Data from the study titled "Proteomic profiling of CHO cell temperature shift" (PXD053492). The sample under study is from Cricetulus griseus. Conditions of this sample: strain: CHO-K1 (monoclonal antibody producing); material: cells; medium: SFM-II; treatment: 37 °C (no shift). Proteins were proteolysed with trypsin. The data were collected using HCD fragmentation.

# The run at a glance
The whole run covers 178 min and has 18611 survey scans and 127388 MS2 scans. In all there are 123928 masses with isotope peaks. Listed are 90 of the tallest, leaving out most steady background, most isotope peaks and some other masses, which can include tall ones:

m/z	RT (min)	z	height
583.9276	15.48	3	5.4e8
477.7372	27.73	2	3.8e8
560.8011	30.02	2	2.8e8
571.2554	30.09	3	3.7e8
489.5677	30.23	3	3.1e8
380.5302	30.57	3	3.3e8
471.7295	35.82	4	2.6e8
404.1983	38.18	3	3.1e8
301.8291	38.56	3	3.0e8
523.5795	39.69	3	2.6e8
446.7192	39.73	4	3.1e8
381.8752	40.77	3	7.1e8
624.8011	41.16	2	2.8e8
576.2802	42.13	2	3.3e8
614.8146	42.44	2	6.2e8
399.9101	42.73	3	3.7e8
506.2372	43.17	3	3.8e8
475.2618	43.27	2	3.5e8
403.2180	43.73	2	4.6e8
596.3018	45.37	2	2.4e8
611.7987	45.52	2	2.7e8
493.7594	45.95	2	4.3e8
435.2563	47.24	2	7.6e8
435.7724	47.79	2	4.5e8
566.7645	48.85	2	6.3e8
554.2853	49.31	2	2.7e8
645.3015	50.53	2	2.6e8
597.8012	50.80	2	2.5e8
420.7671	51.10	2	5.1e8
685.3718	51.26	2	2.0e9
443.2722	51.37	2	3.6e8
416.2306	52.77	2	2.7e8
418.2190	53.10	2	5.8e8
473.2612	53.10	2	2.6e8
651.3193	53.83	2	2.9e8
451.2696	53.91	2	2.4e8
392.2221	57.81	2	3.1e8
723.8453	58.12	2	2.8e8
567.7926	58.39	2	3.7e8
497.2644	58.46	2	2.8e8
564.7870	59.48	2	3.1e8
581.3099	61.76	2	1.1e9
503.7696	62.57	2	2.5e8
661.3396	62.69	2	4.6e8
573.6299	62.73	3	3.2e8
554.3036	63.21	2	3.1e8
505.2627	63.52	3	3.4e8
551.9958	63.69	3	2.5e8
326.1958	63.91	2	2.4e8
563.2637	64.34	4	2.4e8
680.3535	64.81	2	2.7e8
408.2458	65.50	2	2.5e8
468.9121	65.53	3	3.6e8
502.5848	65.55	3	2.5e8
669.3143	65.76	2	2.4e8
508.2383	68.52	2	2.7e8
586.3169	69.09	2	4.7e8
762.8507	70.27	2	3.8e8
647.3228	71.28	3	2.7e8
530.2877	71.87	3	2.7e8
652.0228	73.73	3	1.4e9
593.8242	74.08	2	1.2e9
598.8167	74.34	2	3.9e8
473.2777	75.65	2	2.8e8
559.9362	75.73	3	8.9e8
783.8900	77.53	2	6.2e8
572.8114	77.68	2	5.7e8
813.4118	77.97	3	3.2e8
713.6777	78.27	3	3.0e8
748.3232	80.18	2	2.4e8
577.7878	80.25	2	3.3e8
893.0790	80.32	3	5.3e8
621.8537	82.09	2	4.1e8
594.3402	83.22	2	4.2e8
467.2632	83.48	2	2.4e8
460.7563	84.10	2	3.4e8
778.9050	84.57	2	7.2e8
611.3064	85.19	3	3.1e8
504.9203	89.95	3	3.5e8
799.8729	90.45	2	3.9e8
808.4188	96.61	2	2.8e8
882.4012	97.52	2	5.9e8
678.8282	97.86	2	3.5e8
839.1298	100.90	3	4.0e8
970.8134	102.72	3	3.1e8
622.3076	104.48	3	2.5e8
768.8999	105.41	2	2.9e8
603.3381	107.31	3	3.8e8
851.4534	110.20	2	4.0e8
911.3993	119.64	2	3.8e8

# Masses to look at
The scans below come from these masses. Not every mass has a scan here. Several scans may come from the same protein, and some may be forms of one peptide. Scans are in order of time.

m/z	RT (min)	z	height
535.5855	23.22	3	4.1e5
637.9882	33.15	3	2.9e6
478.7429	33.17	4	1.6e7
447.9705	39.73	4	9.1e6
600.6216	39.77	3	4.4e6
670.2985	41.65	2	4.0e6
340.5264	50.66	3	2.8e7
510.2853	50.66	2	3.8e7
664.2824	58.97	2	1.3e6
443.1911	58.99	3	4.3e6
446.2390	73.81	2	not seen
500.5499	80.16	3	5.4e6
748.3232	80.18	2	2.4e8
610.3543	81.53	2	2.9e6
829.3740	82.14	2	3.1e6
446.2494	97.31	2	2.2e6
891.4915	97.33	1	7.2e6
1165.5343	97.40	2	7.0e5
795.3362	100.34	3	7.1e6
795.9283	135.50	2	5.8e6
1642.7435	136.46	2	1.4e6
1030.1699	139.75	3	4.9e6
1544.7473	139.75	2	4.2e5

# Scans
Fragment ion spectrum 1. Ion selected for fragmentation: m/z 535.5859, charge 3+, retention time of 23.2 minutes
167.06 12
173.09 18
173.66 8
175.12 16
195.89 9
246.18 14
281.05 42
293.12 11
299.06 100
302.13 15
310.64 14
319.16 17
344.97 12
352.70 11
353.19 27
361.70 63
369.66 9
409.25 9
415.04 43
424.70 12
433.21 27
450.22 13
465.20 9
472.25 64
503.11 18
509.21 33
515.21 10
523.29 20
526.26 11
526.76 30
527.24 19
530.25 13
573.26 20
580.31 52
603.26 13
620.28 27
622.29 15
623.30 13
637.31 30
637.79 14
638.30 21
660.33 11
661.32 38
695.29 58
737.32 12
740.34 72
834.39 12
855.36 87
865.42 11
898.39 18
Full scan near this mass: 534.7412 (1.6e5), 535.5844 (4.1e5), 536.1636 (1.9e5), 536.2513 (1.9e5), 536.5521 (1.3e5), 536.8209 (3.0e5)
Candidate sequences:
- KHEQNIDC[+57.0215]GGGYVK - 0.99
Source protein: Calreticulin (CALR, Q8K3H7)
Ions assigned:
ion	m/z
y2+	246.18
y5+	523.29
y6+	580.31
y7+	740.34
y8+	855.36
b5+	637.31
b5++	319.16
b7+	865.42
b7++	433.21
b5-NH3+	620.28
b5-NH3++	310.64
b7-NH3++	424.70
internal HEQN	509.21

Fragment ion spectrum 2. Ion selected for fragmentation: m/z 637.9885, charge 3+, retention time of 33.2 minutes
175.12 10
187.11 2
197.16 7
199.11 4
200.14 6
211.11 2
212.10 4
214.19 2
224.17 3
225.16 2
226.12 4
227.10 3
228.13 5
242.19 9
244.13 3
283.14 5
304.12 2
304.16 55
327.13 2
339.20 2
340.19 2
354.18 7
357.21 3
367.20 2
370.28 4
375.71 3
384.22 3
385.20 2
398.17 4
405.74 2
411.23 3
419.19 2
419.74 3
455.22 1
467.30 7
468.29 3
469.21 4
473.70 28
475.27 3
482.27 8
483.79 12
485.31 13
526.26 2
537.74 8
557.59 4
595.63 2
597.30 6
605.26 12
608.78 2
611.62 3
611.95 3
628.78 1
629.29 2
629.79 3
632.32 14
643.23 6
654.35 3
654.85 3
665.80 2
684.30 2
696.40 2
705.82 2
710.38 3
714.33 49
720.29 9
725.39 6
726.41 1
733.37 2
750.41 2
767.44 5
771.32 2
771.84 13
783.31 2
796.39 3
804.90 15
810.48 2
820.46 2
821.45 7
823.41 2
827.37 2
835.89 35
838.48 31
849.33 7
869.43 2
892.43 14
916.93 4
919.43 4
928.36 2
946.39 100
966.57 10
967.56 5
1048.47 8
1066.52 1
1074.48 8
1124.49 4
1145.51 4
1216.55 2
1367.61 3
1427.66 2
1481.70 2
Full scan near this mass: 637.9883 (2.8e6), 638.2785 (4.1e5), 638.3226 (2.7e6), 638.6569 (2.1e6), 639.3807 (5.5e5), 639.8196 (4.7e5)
Candidate sequences:
- KIKDPNAAKPEDWDER - 0.99
Source protein: a variant or close relative of Calreticulin (CALR, Q8K3H7)
Ions assigned:
ion	m/z
y1+	175.12
y2+	304.16
y3+	419.19
y4+	605.26
y5+	720.29
y6+	849.33
y7+	946.39
y7++	473.70
y8+	1074.48
y8++	537.74
y9+	1145.51
y10+	1216.55
y10++	608.78
y11++	665.80
y12+	1427.66
y12++	714.33
y13++	771.84
y14++	835.89
y14+++	557.59
y15++	892.43
b2+	242.19
b3+	370.28
b4+	485.31
b6+	696.40
b7+	767.44
b7++	384.22
b8+	838.48
b8++	419.74
b9+	966.57
b9++	483.79
b12++	654.35
b14++	804.90
b15++	869.43
y12-NH3++	705.82
y14-NH3++	827.37
b2-H2O+	224.17
b2-NH3+	225.16
b4-H2O+	467.30
b6-NH3++	340.19
b7-NH3+	750.41
b7-NH3++	375.71
b8-NH3+	821.45
b8-NH3++	411.23
b9-NH3++	475.27
b14-NH3++	796.39
a2+	214.19
a8+	810.48
precursor-NH3+++	632.32
internal PE-CO	199.11
internal AK	200.14
internal PN	212.10
internal PE	227.10
internal KD	244.13
internal PNA	283.14
internal DPN	327.13
internal PNAA	354.18
internal IKD	357.21
internal DPNA	398.17
internal KDPN	455.22
internal PNAAK	482.27
internal PEDWD	643.23
b12++ M+1	654.85

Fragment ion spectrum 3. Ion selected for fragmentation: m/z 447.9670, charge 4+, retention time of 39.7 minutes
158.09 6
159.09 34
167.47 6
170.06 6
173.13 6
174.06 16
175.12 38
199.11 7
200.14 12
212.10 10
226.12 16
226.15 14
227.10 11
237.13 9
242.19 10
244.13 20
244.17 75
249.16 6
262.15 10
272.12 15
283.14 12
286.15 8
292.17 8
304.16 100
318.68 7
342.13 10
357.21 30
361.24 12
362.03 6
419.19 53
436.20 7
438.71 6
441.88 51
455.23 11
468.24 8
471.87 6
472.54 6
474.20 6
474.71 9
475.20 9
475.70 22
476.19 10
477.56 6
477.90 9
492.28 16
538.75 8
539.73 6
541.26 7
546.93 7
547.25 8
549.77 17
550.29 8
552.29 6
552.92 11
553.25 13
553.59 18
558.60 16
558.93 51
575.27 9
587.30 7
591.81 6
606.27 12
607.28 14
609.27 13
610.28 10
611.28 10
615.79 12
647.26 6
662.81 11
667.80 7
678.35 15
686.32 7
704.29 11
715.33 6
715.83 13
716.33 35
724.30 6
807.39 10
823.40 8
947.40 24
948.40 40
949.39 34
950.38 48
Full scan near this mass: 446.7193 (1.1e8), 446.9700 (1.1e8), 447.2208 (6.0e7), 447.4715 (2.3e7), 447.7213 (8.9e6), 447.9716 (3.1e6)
Candidate sequences:
- IKDPDAAKPEDW[+3.9949]DER - 0.90
Source protein: Calreticulin (CALR, Q8K3H7)
Ions assigned:
ion	m/z
y1+	175.12
y2+	304.16
y3+	419.19
y4+	609.27
y5+	724.30
y7+	950.38
y7++	475.70
y8++	539.73
y9++	575.27
b2+	242.19
b3+	357.21
y1-NH3+	158.09
y2-H2O+	286.15
internal PED	342.13
immonium W	159.09

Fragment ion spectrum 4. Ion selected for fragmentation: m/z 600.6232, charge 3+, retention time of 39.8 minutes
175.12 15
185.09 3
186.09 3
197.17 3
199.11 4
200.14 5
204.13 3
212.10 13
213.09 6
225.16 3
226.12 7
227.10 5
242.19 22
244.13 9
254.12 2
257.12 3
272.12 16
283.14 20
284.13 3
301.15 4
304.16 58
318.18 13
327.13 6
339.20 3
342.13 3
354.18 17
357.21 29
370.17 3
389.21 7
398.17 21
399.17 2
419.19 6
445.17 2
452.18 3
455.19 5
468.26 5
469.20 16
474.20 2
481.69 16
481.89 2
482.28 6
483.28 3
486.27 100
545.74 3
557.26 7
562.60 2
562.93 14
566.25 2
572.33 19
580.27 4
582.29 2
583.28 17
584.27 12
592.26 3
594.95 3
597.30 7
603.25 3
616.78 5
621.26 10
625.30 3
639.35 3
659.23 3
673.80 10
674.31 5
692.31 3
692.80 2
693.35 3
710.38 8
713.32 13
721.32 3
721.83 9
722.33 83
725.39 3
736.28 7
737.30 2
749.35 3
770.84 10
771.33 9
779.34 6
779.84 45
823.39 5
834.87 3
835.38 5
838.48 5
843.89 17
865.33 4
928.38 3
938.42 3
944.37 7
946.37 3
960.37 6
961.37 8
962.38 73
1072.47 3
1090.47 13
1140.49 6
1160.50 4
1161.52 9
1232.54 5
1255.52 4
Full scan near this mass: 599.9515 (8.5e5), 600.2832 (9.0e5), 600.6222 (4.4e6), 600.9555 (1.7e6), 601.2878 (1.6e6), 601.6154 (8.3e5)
Against scan 2, the neutral mass is about 112.10 Da lighter. The peaks in common include that scan's y1+, y2+ and y3+. Shifted by that mass, divided by the ion's charge: that scan's y8+ to 962.38 (y7+ here), y8++ to 481.69 (y7++ here), y14++ to 779.84 (y13++ here).
Candidate sequences:
- IKDPNAAKPEDW[+15.9949]DER - 0.90
Source protein: a variant or close relative of Calreticulin (CALR, Q8K3H7)
Ions assigned:
ion	m/z
y1+	175.12
y2+	304.16
y3+	419.19
y4+	621.26
y5+	736.28
y6+	865.33
y7+	962.38
y7++	481.69
y8+	1090.47
y8++	545.74
y9+	1161.52
y10+	1232.54
y10++	616.78
y11++	673.80
y12++	722.33
y12+++	481.89
y13++	779.84
y14++	843.89
y14+++	562.93
b2+	242.19
b3+	357.21
b6+	639.35
b7+	710.38
b8+	838.48
y4-H2O+	603.25
y7-H2O+	944.37
y8-H2O+	1072.47
y12-H2O++	713.32
y13-H2O++	770.84
y13-NH3++	771.33
y14-H2O++	834.87
y14-NH3++	835.38
b2-NH3+	225.16
b3-H2O+	339.20
b7-NH3+	693.35
precursor-NH3+++	594.95
internal DP-CO	185.09
internal NA	186.09
internal PE-CO	199.11
internal AK	200.14
internal PN	212.10
internal DP	213.09
internal PE	227.10
internal KD	244.13
internal NAA	257.12
internal PNA	283.14
internal DPN	327.13
internal PED	342.13
internal PNAA	354.18
internal DPNA	398.17
internal PEDW[+15.9949]D	659.23

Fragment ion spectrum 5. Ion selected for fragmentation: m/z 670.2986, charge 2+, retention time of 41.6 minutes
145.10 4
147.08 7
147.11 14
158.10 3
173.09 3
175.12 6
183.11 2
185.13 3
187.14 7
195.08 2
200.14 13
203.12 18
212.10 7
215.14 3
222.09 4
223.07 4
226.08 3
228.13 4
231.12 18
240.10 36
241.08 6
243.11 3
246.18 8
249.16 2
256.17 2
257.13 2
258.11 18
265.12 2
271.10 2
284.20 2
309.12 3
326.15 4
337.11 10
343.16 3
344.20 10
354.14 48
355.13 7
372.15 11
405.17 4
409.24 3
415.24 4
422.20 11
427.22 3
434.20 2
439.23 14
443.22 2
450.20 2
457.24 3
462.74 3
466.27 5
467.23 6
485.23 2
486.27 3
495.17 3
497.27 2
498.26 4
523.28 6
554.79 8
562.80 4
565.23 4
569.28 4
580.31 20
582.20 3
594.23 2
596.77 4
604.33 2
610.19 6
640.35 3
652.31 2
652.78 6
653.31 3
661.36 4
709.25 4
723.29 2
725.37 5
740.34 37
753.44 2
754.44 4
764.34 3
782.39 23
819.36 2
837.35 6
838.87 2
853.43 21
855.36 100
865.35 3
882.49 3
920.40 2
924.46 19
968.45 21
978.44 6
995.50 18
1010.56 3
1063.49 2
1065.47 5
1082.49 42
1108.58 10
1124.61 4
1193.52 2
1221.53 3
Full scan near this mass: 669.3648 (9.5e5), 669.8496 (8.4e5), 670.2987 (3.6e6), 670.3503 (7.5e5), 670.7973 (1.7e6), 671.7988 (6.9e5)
Against scan 1, this peptide measures about 265.15 Da lighter. Shared peaks include scan 1's y2+, y5+, y6+, y7+ and y8+. Shifted by that mass: that scan's b5+ to 372.15 (b3+ here).
Candidate sequences:
- EQNIDC[+57.0215]GGGYVK - 0.99
Source protein: Calreticulin (CALR, Q8K3H7)
Ions assigned:
ion	m/z
y1+	147.11
y2+	246.18
y3+	409.24
y4+	466.27
y5+	523.28
y6+	580.31
y7+	740.34
y8+	855.36
y9+	968.45
y10+	1082.49
b2+	258.11
b3+	372.15
b4+	485.23
y8-H2O+	837.35
y10-NH3+	1065.47
y11-NH3+	1193.52
y11-H2O++	596.77
b2-H2O+	240.10
b2-NH3+	241.08
b3-H2O+	354.14
a4+	457.24
internal NI-CO	200.14
internal NI	228.13
internal QN	243.11
internal NID	343.16

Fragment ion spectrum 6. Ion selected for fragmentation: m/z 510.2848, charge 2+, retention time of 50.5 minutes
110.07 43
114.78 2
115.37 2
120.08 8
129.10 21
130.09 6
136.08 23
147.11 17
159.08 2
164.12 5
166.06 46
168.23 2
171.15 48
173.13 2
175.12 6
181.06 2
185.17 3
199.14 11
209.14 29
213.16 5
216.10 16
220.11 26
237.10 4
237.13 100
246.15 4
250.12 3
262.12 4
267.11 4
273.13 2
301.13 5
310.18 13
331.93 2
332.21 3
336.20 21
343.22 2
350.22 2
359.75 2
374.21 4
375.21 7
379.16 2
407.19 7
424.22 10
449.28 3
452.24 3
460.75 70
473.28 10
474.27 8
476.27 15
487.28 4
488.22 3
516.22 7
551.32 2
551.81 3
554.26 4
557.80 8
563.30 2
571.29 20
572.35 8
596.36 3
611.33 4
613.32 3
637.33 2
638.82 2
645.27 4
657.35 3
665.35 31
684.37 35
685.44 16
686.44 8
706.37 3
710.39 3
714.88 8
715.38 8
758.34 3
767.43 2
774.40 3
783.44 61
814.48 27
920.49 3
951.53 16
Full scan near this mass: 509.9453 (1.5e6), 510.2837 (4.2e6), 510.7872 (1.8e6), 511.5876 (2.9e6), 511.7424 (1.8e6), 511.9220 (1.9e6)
Candidate sequences:
- VHVIFNYK - 0.99
Source protein: Calreticulin (CALR, Q8K3H7)
Ions assigned:
ion	m/z
y1+	147.11
y2+	310.18
y3+	424.22
y4+	571.29
y5+	684.37
y6+	783.44
y7+	920.49
y7++	460.75
b2+	237.13
b3+	336.20
b4+	449.28
b5+	596.36
b6+	710.39
y1-H2O+	129.10
y1-NH3+	130.09
y3-NH3+	407.19
y4-NH3+	554.26
y7-NH3++	452.24
a2+	209.14
internal VI-CO	185.17
internal VI	213.16
internal FN	262.12
internal HVI	350.22
internal VIFN	474.27
immonium H	110.07
immonium F	120.08
immonium Y	136.08

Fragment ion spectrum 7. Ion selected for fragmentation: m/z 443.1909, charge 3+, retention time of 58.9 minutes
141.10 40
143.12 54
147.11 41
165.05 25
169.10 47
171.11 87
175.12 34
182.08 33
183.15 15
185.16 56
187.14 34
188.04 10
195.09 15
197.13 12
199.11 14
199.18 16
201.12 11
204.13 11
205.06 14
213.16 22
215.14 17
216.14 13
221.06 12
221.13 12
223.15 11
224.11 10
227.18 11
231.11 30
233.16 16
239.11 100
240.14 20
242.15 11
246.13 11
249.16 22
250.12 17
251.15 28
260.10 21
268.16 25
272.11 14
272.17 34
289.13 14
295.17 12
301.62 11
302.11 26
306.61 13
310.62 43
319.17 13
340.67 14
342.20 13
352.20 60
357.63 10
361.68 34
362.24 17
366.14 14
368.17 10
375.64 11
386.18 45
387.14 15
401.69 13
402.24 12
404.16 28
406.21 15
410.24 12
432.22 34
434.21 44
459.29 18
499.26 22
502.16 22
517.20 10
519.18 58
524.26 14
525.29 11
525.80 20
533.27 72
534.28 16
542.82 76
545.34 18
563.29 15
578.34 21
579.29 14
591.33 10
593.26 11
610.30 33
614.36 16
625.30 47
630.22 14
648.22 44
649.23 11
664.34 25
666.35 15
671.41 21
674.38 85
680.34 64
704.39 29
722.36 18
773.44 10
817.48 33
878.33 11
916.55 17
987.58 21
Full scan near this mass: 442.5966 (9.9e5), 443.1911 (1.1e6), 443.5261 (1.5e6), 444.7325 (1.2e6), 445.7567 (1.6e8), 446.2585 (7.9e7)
Candidate sequences:
- C[+57.0215]KDDEFTHLY - 0.99
Source protein: Calreticulin (CALR, Q8K3H7)
Ions assigned:
ion	m/z
y1+	182.08
y2+	295.17
y3+	432.22
y4+	533.27
y5+	680.34
y5++	340.67
b2+	289.13
b3+	404.16
b4+	519.18
b4++	260.10
b5+	648.22
b8++	517.20
b2-NH3+	272.11
b3-NH3+	387.14
b4-NH3+	502.16
b5-H2O+	630.22
b7-H2O+	878.33

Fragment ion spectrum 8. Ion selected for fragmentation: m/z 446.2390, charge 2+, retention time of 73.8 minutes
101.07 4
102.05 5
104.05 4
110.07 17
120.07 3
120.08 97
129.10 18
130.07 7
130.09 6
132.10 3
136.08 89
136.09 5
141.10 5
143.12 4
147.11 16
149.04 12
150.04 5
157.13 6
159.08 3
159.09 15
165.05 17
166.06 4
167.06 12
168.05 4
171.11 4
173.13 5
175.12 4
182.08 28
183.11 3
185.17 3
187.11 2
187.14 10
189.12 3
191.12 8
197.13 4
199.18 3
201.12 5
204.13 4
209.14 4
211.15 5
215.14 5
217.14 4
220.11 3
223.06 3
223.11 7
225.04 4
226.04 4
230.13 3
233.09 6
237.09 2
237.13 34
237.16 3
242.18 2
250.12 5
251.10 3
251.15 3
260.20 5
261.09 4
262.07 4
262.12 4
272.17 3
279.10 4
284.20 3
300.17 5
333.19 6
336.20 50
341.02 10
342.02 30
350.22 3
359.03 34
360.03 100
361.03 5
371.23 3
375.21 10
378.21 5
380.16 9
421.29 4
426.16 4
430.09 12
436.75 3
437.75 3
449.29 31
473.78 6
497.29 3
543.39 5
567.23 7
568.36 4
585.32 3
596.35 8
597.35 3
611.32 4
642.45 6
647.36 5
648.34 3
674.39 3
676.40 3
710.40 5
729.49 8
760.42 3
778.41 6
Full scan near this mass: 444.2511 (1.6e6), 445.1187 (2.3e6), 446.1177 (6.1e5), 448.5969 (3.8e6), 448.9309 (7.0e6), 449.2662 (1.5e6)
Compared with scan 6, the neutral mass is about 128.09 Da lighter. The peaks in common include scan 6's b2+, b3+, b4+, b5+ and b6+. Moved by the same mass: that scan's y2+ to 182.08 (y1+ here).
Candidate sequences:
- VHVIFNY - 0.90
Source protein: Calreticulin (CALR, Q8K3H7)
Ions assigned:
ion	m/z
y1+	182.08
b2+	237.13
b3+	336.20
b4+	449.29
b5+	596.35
b6+	710.40
y2-NH3+	279.10
y3-NH3+	426.16
a2+	209.14
a4+	421.29
a5+	568.36
internal HVI	350.22
internal HVIF	497.29
immonium H	110.07
immonium F	120.08
immonium Y	136.08

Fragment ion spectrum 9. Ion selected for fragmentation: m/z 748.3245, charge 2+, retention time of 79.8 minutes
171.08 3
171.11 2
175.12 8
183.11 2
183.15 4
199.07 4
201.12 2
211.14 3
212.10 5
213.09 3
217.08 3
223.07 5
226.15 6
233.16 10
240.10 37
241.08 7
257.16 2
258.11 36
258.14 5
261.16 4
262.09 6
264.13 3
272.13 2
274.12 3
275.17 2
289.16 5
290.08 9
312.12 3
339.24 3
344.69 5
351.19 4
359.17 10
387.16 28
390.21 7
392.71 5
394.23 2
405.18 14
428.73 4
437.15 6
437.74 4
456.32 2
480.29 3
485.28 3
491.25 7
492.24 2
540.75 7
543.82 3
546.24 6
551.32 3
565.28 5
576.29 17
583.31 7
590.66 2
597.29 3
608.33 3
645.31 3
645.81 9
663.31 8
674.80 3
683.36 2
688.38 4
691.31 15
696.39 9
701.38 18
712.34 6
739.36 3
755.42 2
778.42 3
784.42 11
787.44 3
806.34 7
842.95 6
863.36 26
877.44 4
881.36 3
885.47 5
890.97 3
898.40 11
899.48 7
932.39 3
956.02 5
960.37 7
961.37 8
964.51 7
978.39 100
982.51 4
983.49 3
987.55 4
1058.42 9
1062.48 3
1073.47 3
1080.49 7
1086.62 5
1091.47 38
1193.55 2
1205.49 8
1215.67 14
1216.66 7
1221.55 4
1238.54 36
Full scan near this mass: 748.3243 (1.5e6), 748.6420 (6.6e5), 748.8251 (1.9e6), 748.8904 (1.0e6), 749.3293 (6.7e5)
Candidate sequences:
- EQFLDGDDWTNR - 0.99
Source protein: Calreticulin (CALR, Q8K3H7)
Ions assigned:
ion	m/z
y1+	175.12
y2+	289.16
y3+	390.21
y4+	576.29
y5+	691.31
y6+	806.34
y7+	863.36
y8+	978.39
y9+	1091.47
y9++	546.24
y10+	1238.54
b2+	258.11
b3+	405.18
y2-NH3+	272.13
y8-H2O+	960.37
y8-NH3+	961.37
y9-H2O+	1073.47
y11-H2O++	674.80
b2-H2O+	240.10
b2-NH3+	241.08
b3-H2O+	387.16
internal FL-CO	233.16
internal FL	261.16

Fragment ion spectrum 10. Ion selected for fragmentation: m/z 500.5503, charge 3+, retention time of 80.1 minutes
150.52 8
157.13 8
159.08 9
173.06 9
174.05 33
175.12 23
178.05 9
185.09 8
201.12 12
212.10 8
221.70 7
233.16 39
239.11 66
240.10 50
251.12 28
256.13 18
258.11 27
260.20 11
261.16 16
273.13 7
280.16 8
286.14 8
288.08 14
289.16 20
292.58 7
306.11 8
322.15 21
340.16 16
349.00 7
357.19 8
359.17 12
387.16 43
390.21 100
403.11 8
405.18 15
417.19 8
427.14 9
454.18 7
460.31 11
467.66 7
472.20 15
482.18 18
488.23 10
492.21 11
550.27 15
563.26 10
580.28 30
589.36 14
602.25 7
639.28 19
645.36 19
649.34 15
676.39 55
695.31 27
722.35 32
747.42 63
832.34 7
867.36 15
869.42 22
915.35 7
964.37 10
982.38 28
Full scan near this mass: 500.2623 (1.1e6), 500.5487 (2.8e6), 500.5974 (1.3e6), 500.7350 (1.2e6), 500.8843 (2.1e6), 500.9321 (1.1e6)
Against scan 9, the neutral mass is about 3.99 Da heavier. Recurring here: that scan's b2+, b3+, y1+, y2+ and y3+. Moved by the same mass: scan 9's y4+ to 580.28, y5+ to 695.31, y7+ to 867.36, y8+ to 982.38.
Candidate sequences:
- EQFLDGDDW[+3.9949]TNR - 0.90
Source protein: Calreticulin (CALR, Q8K3H7)
Ions assigned:
ion	m/z
y1+	175.12
y2+	289.16
y3+	390.21
y4+	580.28
y5+	695.31
y7+	867.36
y8+	982.38
b2+	258.11
b3+	405.18
y8-H2O+	964.37
b2-H2O+	240.10
b3-H2O+	387.16
internal LDG	286.14
internal DGD	288.08

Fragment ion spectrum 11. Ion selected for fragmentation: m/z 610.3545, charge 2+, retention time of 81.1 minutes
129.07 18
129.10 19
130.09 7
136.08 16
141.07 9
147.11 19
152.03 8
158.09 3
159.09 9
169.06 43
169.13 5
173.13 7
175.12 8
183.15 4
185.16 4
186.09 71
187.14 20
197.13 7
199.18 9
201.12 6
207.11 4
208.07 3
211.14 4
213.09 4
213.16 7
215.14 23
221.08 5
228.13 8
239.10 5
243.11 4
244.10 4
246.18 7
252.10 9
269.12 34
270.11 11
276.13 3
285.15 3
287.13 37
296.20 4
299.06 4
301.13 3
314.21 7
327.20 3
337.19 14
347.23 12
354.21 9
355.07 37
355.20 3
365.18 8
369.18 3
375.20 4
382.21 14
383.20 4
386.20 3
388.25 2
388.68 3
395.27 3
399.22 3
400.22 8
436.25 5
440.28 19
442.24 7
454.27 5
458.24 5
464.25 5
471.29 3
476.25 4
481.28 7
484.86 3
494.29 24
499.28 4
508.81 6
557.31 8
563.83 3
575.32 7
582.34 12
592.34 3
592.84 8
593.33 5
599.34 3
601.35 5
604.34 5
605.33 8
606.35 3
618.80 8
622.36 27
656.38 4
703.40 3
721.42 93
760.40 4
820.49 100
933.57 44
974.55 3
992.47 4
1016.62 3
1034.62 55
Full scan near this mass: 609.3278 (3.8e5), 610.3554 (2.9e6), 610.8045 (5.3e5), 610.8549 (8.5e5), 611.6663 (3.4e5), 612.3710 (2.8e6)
Candidate sequences:
- GQTLVVQFTVK - 0.99
Source protein: Calreticulin (CALR, Q8K3H7)
Ions assigned:
ion	m/z
y1+	147.11
y2+	246.18
y3+	347.23
y4+	494.29
y5+	622.36
y6+	721.42
y7+	820.49
y8+	933.57
y9+	1034.62
b2+	186.09
b3+	287.13
b4+	400.22
b5+	499.28
y1-H2O+	129.10
y1-NH3+	130.09
y5-H2O+	604.34
y5-NH3+	605.33
y9-H2O+	1016.62
y9-H2O++	508.81
b2-NH3+	169.06
b3-H2O+	269.12
b3-NH3+	270.11
b4-H2O+	382.21
b5-H2O+	481.28
a2+	158.09
a5+	471.29
precursor-H2O++	601.35
internal TV-CO	173.13
internal LV-CO	185.16
internal TL-CO	187.14
internal TL-H2O	197.13
internal TV	201.12
internal LV	213.16
internal TL	215.14
internal VQ	228.13
internal QF	276.13
internal TLV-H2O	296.20
internal TLV	314.21
internal VVQ	327.20
internal VQF	375.20
internal VQFT	476.25

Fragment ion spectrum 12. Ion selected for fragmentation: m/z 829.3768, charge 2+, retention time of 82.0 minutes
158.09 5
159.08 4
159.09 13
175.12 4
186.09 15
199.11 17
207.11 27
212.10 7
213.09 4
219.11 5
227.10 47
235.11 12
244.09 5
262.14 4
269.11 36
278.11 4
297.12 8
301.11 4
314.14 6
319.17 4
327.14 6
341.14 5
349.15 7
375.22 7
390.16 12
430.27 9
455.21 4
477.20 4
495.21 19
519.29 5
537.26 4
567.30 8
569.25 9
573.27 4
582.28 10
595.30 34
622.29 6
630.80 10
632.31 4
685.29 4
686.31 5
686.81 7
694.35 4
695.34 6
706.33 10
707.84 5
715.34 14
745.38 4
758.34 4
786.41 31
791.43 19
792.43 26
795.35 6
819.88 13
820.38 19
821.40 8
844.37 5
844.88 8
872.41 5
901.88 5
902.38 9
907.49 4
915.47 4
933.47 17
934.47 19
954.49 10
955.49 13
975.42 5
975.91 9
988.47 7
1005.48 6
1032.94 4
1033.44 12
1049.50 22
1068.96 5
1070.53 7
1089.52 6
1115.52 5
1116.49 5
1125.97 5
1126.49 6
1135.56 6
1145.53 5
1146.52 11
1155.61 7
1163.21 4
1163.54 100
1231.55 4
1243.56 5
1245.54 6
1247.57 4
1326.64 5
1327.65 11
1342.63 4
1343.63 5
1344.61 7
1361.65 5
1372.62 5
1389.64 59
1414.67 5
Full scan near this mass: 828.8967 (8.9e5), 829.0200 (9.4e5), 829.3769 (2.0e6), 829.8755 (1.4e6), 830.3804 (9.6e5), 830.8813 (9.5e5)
Candidate sequences:
- GTWIHPEIDNPEYS - 0.99
Source protein: Calreticulin (CALR, Q8K3H7)
Ions assigned:
ion	m/z
y2+	269.11
y4+	495.21
b2+	159.08
b5+	595.30
b7+	821.40
b8+	934.47
b9+	1049.50
b10+	1163.54
b10++	582.28
b11++	630.80
b12+	1389.64
y4-H2O+	477.20
b3-H2O+	327.14
b10-H2O+	1145.53
b10-NH3+	1146.52
b10-H2O++	573.27
b11-NH3++	622.29
b12-NH3+	1372.62
b12-H2O++	686.31
b12-NH3++	686.81
a5+	567.30
a10+	1135.56
a12+	1361.65
precursor-H2O++	820.38
internal NPE	341.14
internal PEY	390.16
internal PEID	455.21
internal PEIDN	569.25
immonium W	159.09

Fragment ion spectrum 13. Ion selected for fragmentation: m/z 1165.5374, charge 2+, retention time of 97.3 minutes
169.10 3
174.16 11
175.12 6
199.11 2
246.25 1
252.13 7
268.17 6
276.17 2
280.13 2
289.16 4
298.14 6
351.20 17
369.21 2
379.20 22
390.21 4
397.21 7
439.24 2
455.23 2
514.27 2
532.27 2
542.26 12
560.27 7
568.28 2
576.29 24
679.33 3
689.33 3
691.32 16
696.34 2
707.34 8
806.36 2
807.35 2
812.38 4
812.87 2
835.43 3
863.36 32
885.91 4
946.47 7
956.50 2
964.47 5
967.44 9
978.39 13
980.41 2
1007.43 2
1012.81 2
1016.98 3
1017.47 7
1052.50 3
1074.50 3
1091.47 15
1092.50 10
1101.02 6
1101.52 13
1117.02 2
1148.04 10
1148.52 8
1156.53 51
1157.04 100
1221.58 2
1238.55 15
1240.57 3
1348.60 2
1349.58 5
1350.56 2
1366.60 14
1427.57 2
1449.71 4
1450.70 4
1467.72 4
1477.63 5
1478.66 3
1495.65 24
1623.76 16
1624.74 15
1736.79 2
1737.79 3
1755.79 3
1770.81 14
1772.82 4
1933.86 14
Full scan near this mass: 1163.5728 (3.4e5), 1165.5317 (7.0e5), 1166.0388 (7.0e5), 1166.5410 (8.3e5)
Compared with scan 9, this peptide measures about 834.43 Da heavier. The peaks in common include that scan's y2+, y3+, y4+, y5+, y7+, y8+, y9+ and y10+.
Candidate sequences:
- EPAVYFKEQFLDGDDWTNR - 0.99
Source protein: Calreticulin (CALR, Q8K3H7)
Ions assigned:
ion	m/z
y1+	175.12
y2+	289.16
y3+	390.21
y4+	576.29
y5+	691.32
y7+	863.36
y8+	978.39
y9+	1091.47
y10+	1238.55
y11+	1366.60
y12+	1495.65
y13+	1623.76
y13++	812.38
y14+	1770.81
y14++	885.91
y15+	1933.86
y15++	967.44
y16++	1016.98
y17++	1052.50
y18++	1101.02
b3+	298.14
b4+	397.21
b5+	560.27
b6+	707.34
b7+	835.43
b8+	964.47
b12+	1467.72
y11-H2O+	1348.60
y11-NH3+	1349.58
y12-H2O+	1477.63
y18-NH3++	1092.50
b3-H2O+	280.13
b4-H2O+	379.20
b5-H2O+	542.26
b6-H2O+	689.33
b8-H2O+	946.47
b10-H2O+	1221.58
b12-H2O+	1449.71
b12-NH3+	1450.70
b15-H2O+	1736.79
b15-NH3+	1737.79
a2+	199.11
a4+	369.21
a5+	532.27
precursor-H2O++	1156.53
precursor-NH3++	1157.04
internal PA	169.10
internal PAV	268.17
internal FK	276.17
internal YFK	439.24
internal YFKE	568.28
y18++ M+1	1101.52

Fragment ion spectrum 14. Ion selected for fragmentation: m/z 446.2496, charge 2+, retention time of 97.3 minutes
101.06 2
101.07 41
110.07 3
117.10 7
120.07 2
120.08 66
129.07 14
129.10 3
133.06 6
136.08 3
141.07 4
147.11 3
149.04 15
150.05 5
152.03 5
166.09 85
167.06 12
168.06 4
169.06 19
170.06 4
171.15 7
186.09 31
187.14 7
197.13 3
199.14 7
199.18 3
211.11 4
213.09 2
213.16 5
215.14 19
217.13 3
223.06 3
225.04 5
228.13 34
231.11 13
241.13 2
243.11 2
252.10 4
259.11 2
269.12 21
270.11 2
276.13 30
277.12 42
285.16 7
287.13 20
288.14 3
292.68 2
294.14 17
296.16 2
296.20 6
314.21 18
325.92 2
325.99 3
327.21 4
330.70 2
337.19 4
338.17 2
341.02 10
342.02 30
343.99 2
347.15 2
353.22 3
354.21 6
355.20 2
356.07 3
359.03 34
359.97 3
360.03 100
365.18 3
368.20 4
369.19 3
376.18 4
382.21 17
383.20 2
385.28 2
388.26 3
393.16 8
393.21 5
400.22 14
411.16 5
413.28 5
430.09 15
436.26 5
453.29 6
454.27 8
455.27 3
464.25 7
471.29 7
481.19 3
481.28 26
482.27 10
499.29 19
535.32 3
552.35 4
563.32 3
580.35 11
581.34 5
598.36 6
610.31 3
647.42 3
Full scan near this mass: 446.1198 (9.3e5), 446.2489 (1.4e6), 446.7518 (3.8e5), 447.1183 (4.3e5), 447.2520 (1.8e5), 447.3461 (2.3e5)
Relative to scan 11, the neutral mass is about 328.21 Da lighter. Recurring here: that scan's b2+, b3+, b4+ and b5+. Shifted by that mass: scan 11's y4+ to 166.09 (y1+ here), y5+ to 294.14 (y2+ here), y6+ to 393.21 (y3+ here).
Candidate sequences:
- GQTLVVQF - 0.99
Source protein: Calreticulin (CALR, Q8K3H7)
Ions assigned:
ion	m/z
y1+	166.09
y2+	294.14
y3+	393.21
b2+	186.09
b3+	287.13
b4+	400.22
b5+	499.29
b6+	598.36
y2-H2O+	276.13
y2-NH3+	277.12
y3-NH3+	376.18
b2-NH3+	169.06
b3-H2O+	269.12
b3-NH3+	270.11
b4-H2O+	382.21
b5-H2O+	481.28
b6-H2O+	580.35
a5+	471.29
internal TLV-H2O	296.20
internal TLV	314.21
internal TLVV	413.28
immonium Q	101.07
immonium F	120.08

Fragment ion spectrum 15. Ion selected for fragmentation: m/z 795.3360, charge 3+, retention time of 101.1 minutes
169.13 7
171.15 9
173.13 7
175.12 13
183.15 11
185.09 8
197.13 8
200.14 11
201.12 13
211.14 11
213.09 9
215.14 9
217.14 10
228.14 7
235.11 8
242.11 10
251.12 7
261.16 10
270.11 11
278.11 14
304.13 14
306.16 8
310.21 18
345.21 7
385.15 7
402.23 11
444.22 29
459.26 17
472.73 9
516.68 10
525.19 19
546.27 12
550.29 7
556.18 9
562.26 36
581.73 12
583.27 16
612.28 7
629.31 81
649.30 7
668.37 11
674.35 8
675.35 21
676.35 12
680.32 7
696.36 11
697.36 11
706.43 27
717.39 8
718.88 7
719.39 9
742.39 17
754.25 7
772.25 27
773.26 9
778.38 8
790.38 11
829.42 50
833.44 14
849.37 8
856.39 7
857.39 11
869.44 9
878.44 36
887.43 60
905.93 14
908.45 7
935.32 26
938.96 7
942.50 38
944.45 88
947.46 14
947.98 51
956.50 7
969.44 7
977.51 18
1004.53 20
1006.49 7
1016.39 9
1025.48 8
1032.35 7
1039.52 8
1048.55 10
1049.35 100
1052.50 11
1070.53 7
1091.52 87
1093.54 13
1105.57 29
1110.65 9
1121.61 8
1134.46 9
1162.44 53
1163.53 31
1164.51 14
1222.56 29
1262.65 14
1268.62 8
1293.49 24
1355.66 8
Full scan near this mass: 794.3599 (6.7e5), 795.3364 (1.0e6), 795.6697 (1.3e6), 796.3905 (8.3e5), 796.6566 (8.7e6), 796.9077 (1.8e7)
Candidate sequences:
- DMHGDSEYNIMFGPDICGPGTK - 0.99
Source protein: Calreticulin (CALR, Q8K3H7)
Ions assigned:
ion	m/z
y4+	402.23
y5+	459.26
y6+	562.26
y7+	675.35
y8+	790.38
y9+	887.43
y9++	444.22
y10+	944.45
y10++	472.73
y11+	1091.52
y11++	546.27
y12+	1222.56
b5+	556.18
b7+	772.25
b8+	935.32
b9+	1049.35
b9++	525.19
b10+	1162.44
b10++	581.73
b11+	1293.49
y9-H2O+	869.44
y17-H2O++	905.93
b7-H2O+	754.25
b9-NH3+	1032.35
b9-NH3++	516.68
internal PD-CO	185.09
internal NI-CO	200.14
internal PD	213.09
internal NI	228.14
internal GPD	270.11
internal YN	278.11

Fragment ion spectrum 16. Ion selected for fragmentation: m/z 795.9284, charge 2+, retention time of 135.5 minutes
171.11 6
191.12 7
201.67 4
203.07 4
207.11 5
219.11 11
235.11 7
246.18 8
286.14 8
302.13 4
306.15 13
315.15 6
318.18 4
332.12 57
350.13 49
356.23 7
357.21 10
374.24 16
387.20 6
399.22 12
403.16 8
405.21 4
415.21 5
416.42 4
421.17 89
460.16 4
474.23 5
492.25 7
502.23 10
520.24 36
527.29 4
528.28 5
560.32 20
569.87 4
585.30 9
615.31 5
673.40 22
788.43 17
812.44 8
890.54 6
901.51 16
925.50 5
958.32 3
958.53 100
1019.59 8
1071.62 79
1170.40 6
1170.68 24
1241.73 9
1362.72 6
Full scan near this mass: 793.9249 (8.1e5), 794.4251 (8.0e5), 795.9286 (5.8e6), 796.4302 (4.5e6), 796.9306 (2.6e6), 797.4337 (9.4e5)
Candidate sequences:
- DSFAVLGLDLWQVK - 0.99
Source protein: Calreticulin (CALR, Q8K3H7)
Ions assigned:
ion	m/z
y2+	246.18
y3+	374.24
y4+	560.32
y5+	673.40
y6+	788.43
y7+	901.51
y8+	958.53
y9+	1071.62
y10+	1170.68
y11+	1241.73
b2+	203.07
b3+	350.13
b4+	421.17
b5+	520.24
y3-H2O+	356.23
y3-NH3+	357.21
b3-H2O+	332.12
b4-H2O+	403.16
b5-H2O+	502.23
b6-H2O+	615.31
a5+	492.25
internal AV	171.11
internal FA-CO	191.12
internal SF-CO	207.11
internal FA	219.11
internal SF	235.11
internal GLD	286.14
internal SFA	306.15
internal WQ	315.15
internal FAV	318.18
internal LGLD	399.22
internal LWQV	527.29
internal LDLW	528.28

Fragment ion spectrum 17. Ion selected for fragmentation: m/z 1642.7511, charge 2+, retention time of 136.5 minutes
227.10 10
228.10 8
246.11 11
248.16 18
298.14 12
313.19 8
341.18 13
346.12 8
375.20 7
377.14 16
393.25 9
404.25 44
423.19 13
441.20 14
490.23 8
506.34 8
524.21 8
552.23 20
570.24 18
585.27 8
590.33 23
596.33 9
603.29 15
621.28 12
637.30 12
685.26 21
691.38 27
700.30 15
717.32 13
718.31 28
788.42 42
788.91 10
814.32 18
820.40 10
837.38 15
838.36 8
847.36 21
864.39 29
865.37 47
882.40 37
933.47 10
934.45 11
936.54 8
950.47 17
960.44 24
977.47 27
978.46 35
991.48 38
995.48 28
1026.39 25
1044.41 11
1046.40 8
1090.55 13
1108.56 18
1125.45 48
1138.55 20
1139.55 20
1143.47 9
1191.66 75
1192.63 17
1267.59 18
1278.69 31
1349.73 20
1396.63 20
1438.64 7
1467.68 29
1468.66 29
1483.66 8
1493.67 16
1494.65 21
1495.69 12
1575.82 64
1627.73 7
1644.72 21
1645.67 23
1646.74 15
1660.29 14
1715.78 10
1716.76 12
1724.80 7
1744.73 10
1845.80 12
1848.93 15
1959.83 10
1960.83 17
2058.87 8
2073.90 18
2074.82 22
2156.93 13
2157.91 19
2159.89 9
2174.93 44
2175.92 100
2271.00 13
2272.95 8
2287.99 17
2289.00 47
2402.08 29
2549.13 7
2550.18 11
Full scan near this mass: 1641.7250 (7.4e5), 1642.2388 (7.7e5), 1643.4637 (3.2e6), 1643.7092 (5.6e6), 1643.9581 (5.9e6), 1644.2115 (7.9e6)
Candidate sequences: unassigned

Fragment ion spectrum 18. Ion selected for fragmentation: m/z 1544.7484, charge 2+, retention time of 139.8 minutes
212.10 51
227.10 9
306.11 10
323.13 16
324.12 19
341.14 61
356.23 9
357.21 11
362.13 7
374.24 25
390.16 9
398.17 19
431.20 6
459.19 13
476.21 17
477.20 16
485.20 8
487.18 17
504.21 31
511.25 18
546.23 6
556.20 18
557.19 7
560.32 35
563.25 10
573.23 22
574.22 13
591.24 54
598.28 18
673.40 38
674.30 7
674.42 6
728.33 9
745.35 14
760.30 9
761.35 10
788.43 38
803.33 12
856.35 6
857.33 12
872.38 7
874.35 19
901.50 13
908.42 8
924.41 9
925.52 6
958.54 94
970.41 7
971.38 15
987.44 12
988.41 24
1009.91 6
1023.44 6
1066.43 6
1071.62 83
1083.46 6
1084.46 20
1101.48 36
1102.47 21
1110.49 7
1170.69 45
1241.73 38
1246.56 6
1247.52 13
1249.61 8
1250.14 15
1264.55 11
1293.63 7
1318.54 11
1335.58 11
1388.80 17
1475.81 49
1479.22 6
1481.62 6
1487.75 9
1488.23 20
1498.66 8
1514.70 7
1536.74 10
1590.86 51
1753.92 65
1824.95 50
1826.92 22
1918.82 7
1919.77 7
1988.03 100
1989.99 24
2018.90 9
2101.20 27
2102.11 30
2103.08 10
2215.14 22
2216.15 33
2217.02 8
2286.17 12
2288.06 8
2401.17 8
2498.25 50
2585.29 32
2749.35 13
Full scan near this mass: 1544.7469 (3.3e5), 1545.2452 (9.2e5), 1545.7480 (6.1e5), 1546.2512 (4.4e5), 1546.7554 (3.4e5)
Relative to scan 16, this peptide measures about 1497.64 Da heavier. Shared peaks include that scan's y4+, y5+, y6+, y7+, y8+, y9+, y10+ and y11+. Moved by the same mass: that scan's b4+ to 1918.82 (b17+ here).
Candidate sequences:
- NPEYSPDANIYAYDSFAVLGLDLWQVK - 0.99
Source protein: Calreticulin (CALR, Q8K3H7)
Ions assigned:
ion	m/z
y3+	374.24
y4+	560.32
y5+	673.40
y6+	788.43
y7+	901.50
y8+	958.54
y9+	1071.62
y10+	1170.69
y11+	1241.73
y12+	1388.80
y13+	1475.81
y14+	1590.86
y15+	1753.92
y16+	1824.95
y17+	1988.03
y19+	2215.14
y20+	2286.17
y22+	2498.25
y22++	1249.61
y23+	2585.29
b2+	212.10
b3+	341.14
b4+	504.21
b5+	591.24
b7+	803.33
b8+	874.35
b9+	988.41
b10+	1101.48
b11+	1264.55
b12+	1335.58
b13+	1498.66
b17+	1918.82
y3-H2O+	356.23
y3-NH3+	357.21
y26-NH3++	1479.22
b3-H2O+	323.13
b3-NH3+	324.12
b4-NH3+	487.18
b5-H2O+	573.23
b5-NH3+	574.22
b8-H2O+	856.35
b8-NH3+	857.33
b9-NH3+	971.38
b10-H2O+	1083.46
b10-NH3+	1084.46
b11-NH3+	1247.52
b12-NH3+	1318.54
b13-NH3+	1481.62
a4+	476.21
a5+	563.25
internal PE	227.10
internal PEY	390.16
internal YAY	398.17
internal PEYS	477.20
internal PDANI	511.25
y19+ M+1	2216.15

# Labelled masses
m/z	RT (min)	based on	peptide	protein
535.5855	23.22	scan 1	KHEQNIDC[+57.0215]GGGYVK	CALR
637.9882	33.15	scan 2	KIKDPNAAKPEDWDER	a variant or close relative of CALR
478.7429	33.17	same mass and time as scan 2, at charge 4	KIKDPNAAKPEDWDER	a variant or close relative of CALR
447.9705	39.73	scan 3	IKDPDAAKPEDW[+3.9949]DER	CALR
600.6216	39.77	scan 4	IKDPNAAKPEDW[+15.9949]DER	a variant or close relative of CALR
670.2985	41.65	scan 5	EQNIDC[+57.0215]GGGYVK	CALR
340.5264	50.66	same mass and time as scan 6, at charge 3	VHVIFNYK	CALR
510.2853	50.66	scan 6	VHVIFNYK	CALR
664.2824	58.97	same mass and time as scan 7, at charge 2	C[+57.0215]KDDEFTHLY	CALR
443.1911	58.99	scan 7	C[+57.0215]KDDEFTHLY	CALR
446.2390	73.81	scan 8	VHVIFNY	CALR
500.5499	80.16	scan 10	EQFLDGDDW[+3.9949]TNR	CALR
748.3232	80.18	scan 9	EQFLDGDDWTNR	CALR
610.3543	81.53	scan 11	GQTLVVQFTVK	CALR
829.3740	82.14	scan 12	GTWIHPEIDNPEYS	CALR
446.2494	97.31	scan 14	GQTLVVQF	CALR
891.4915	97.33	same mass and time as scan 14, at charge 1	GQTLVVQF	CALR
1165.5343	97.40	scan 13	EPAVYFKEQFLDGDDWTNR	CALR
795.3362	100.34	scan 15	DMHGDSEYNIMFGPDICGPGTK	CALR
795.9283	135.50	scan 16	DSFAVLGLDLWQVK	CALR
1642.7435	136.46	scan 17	unknown	-
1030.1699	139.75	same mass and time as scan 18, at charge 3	NPEYSPDANIYAYDSFAVLGLDLWQVK	CALR
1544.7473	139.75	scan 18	NPEYSPDANIYAYDSFAVLGLDLWQVK	CALR

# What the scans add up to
- Scans 1, 2, 3, 4, 5, 6, 7, 8, 9, 10, 11, 12, 13, 14, 15, 16 and 18: 16 peptides of Calreticulin (CALR, Q8K3H7) or of its close relatives.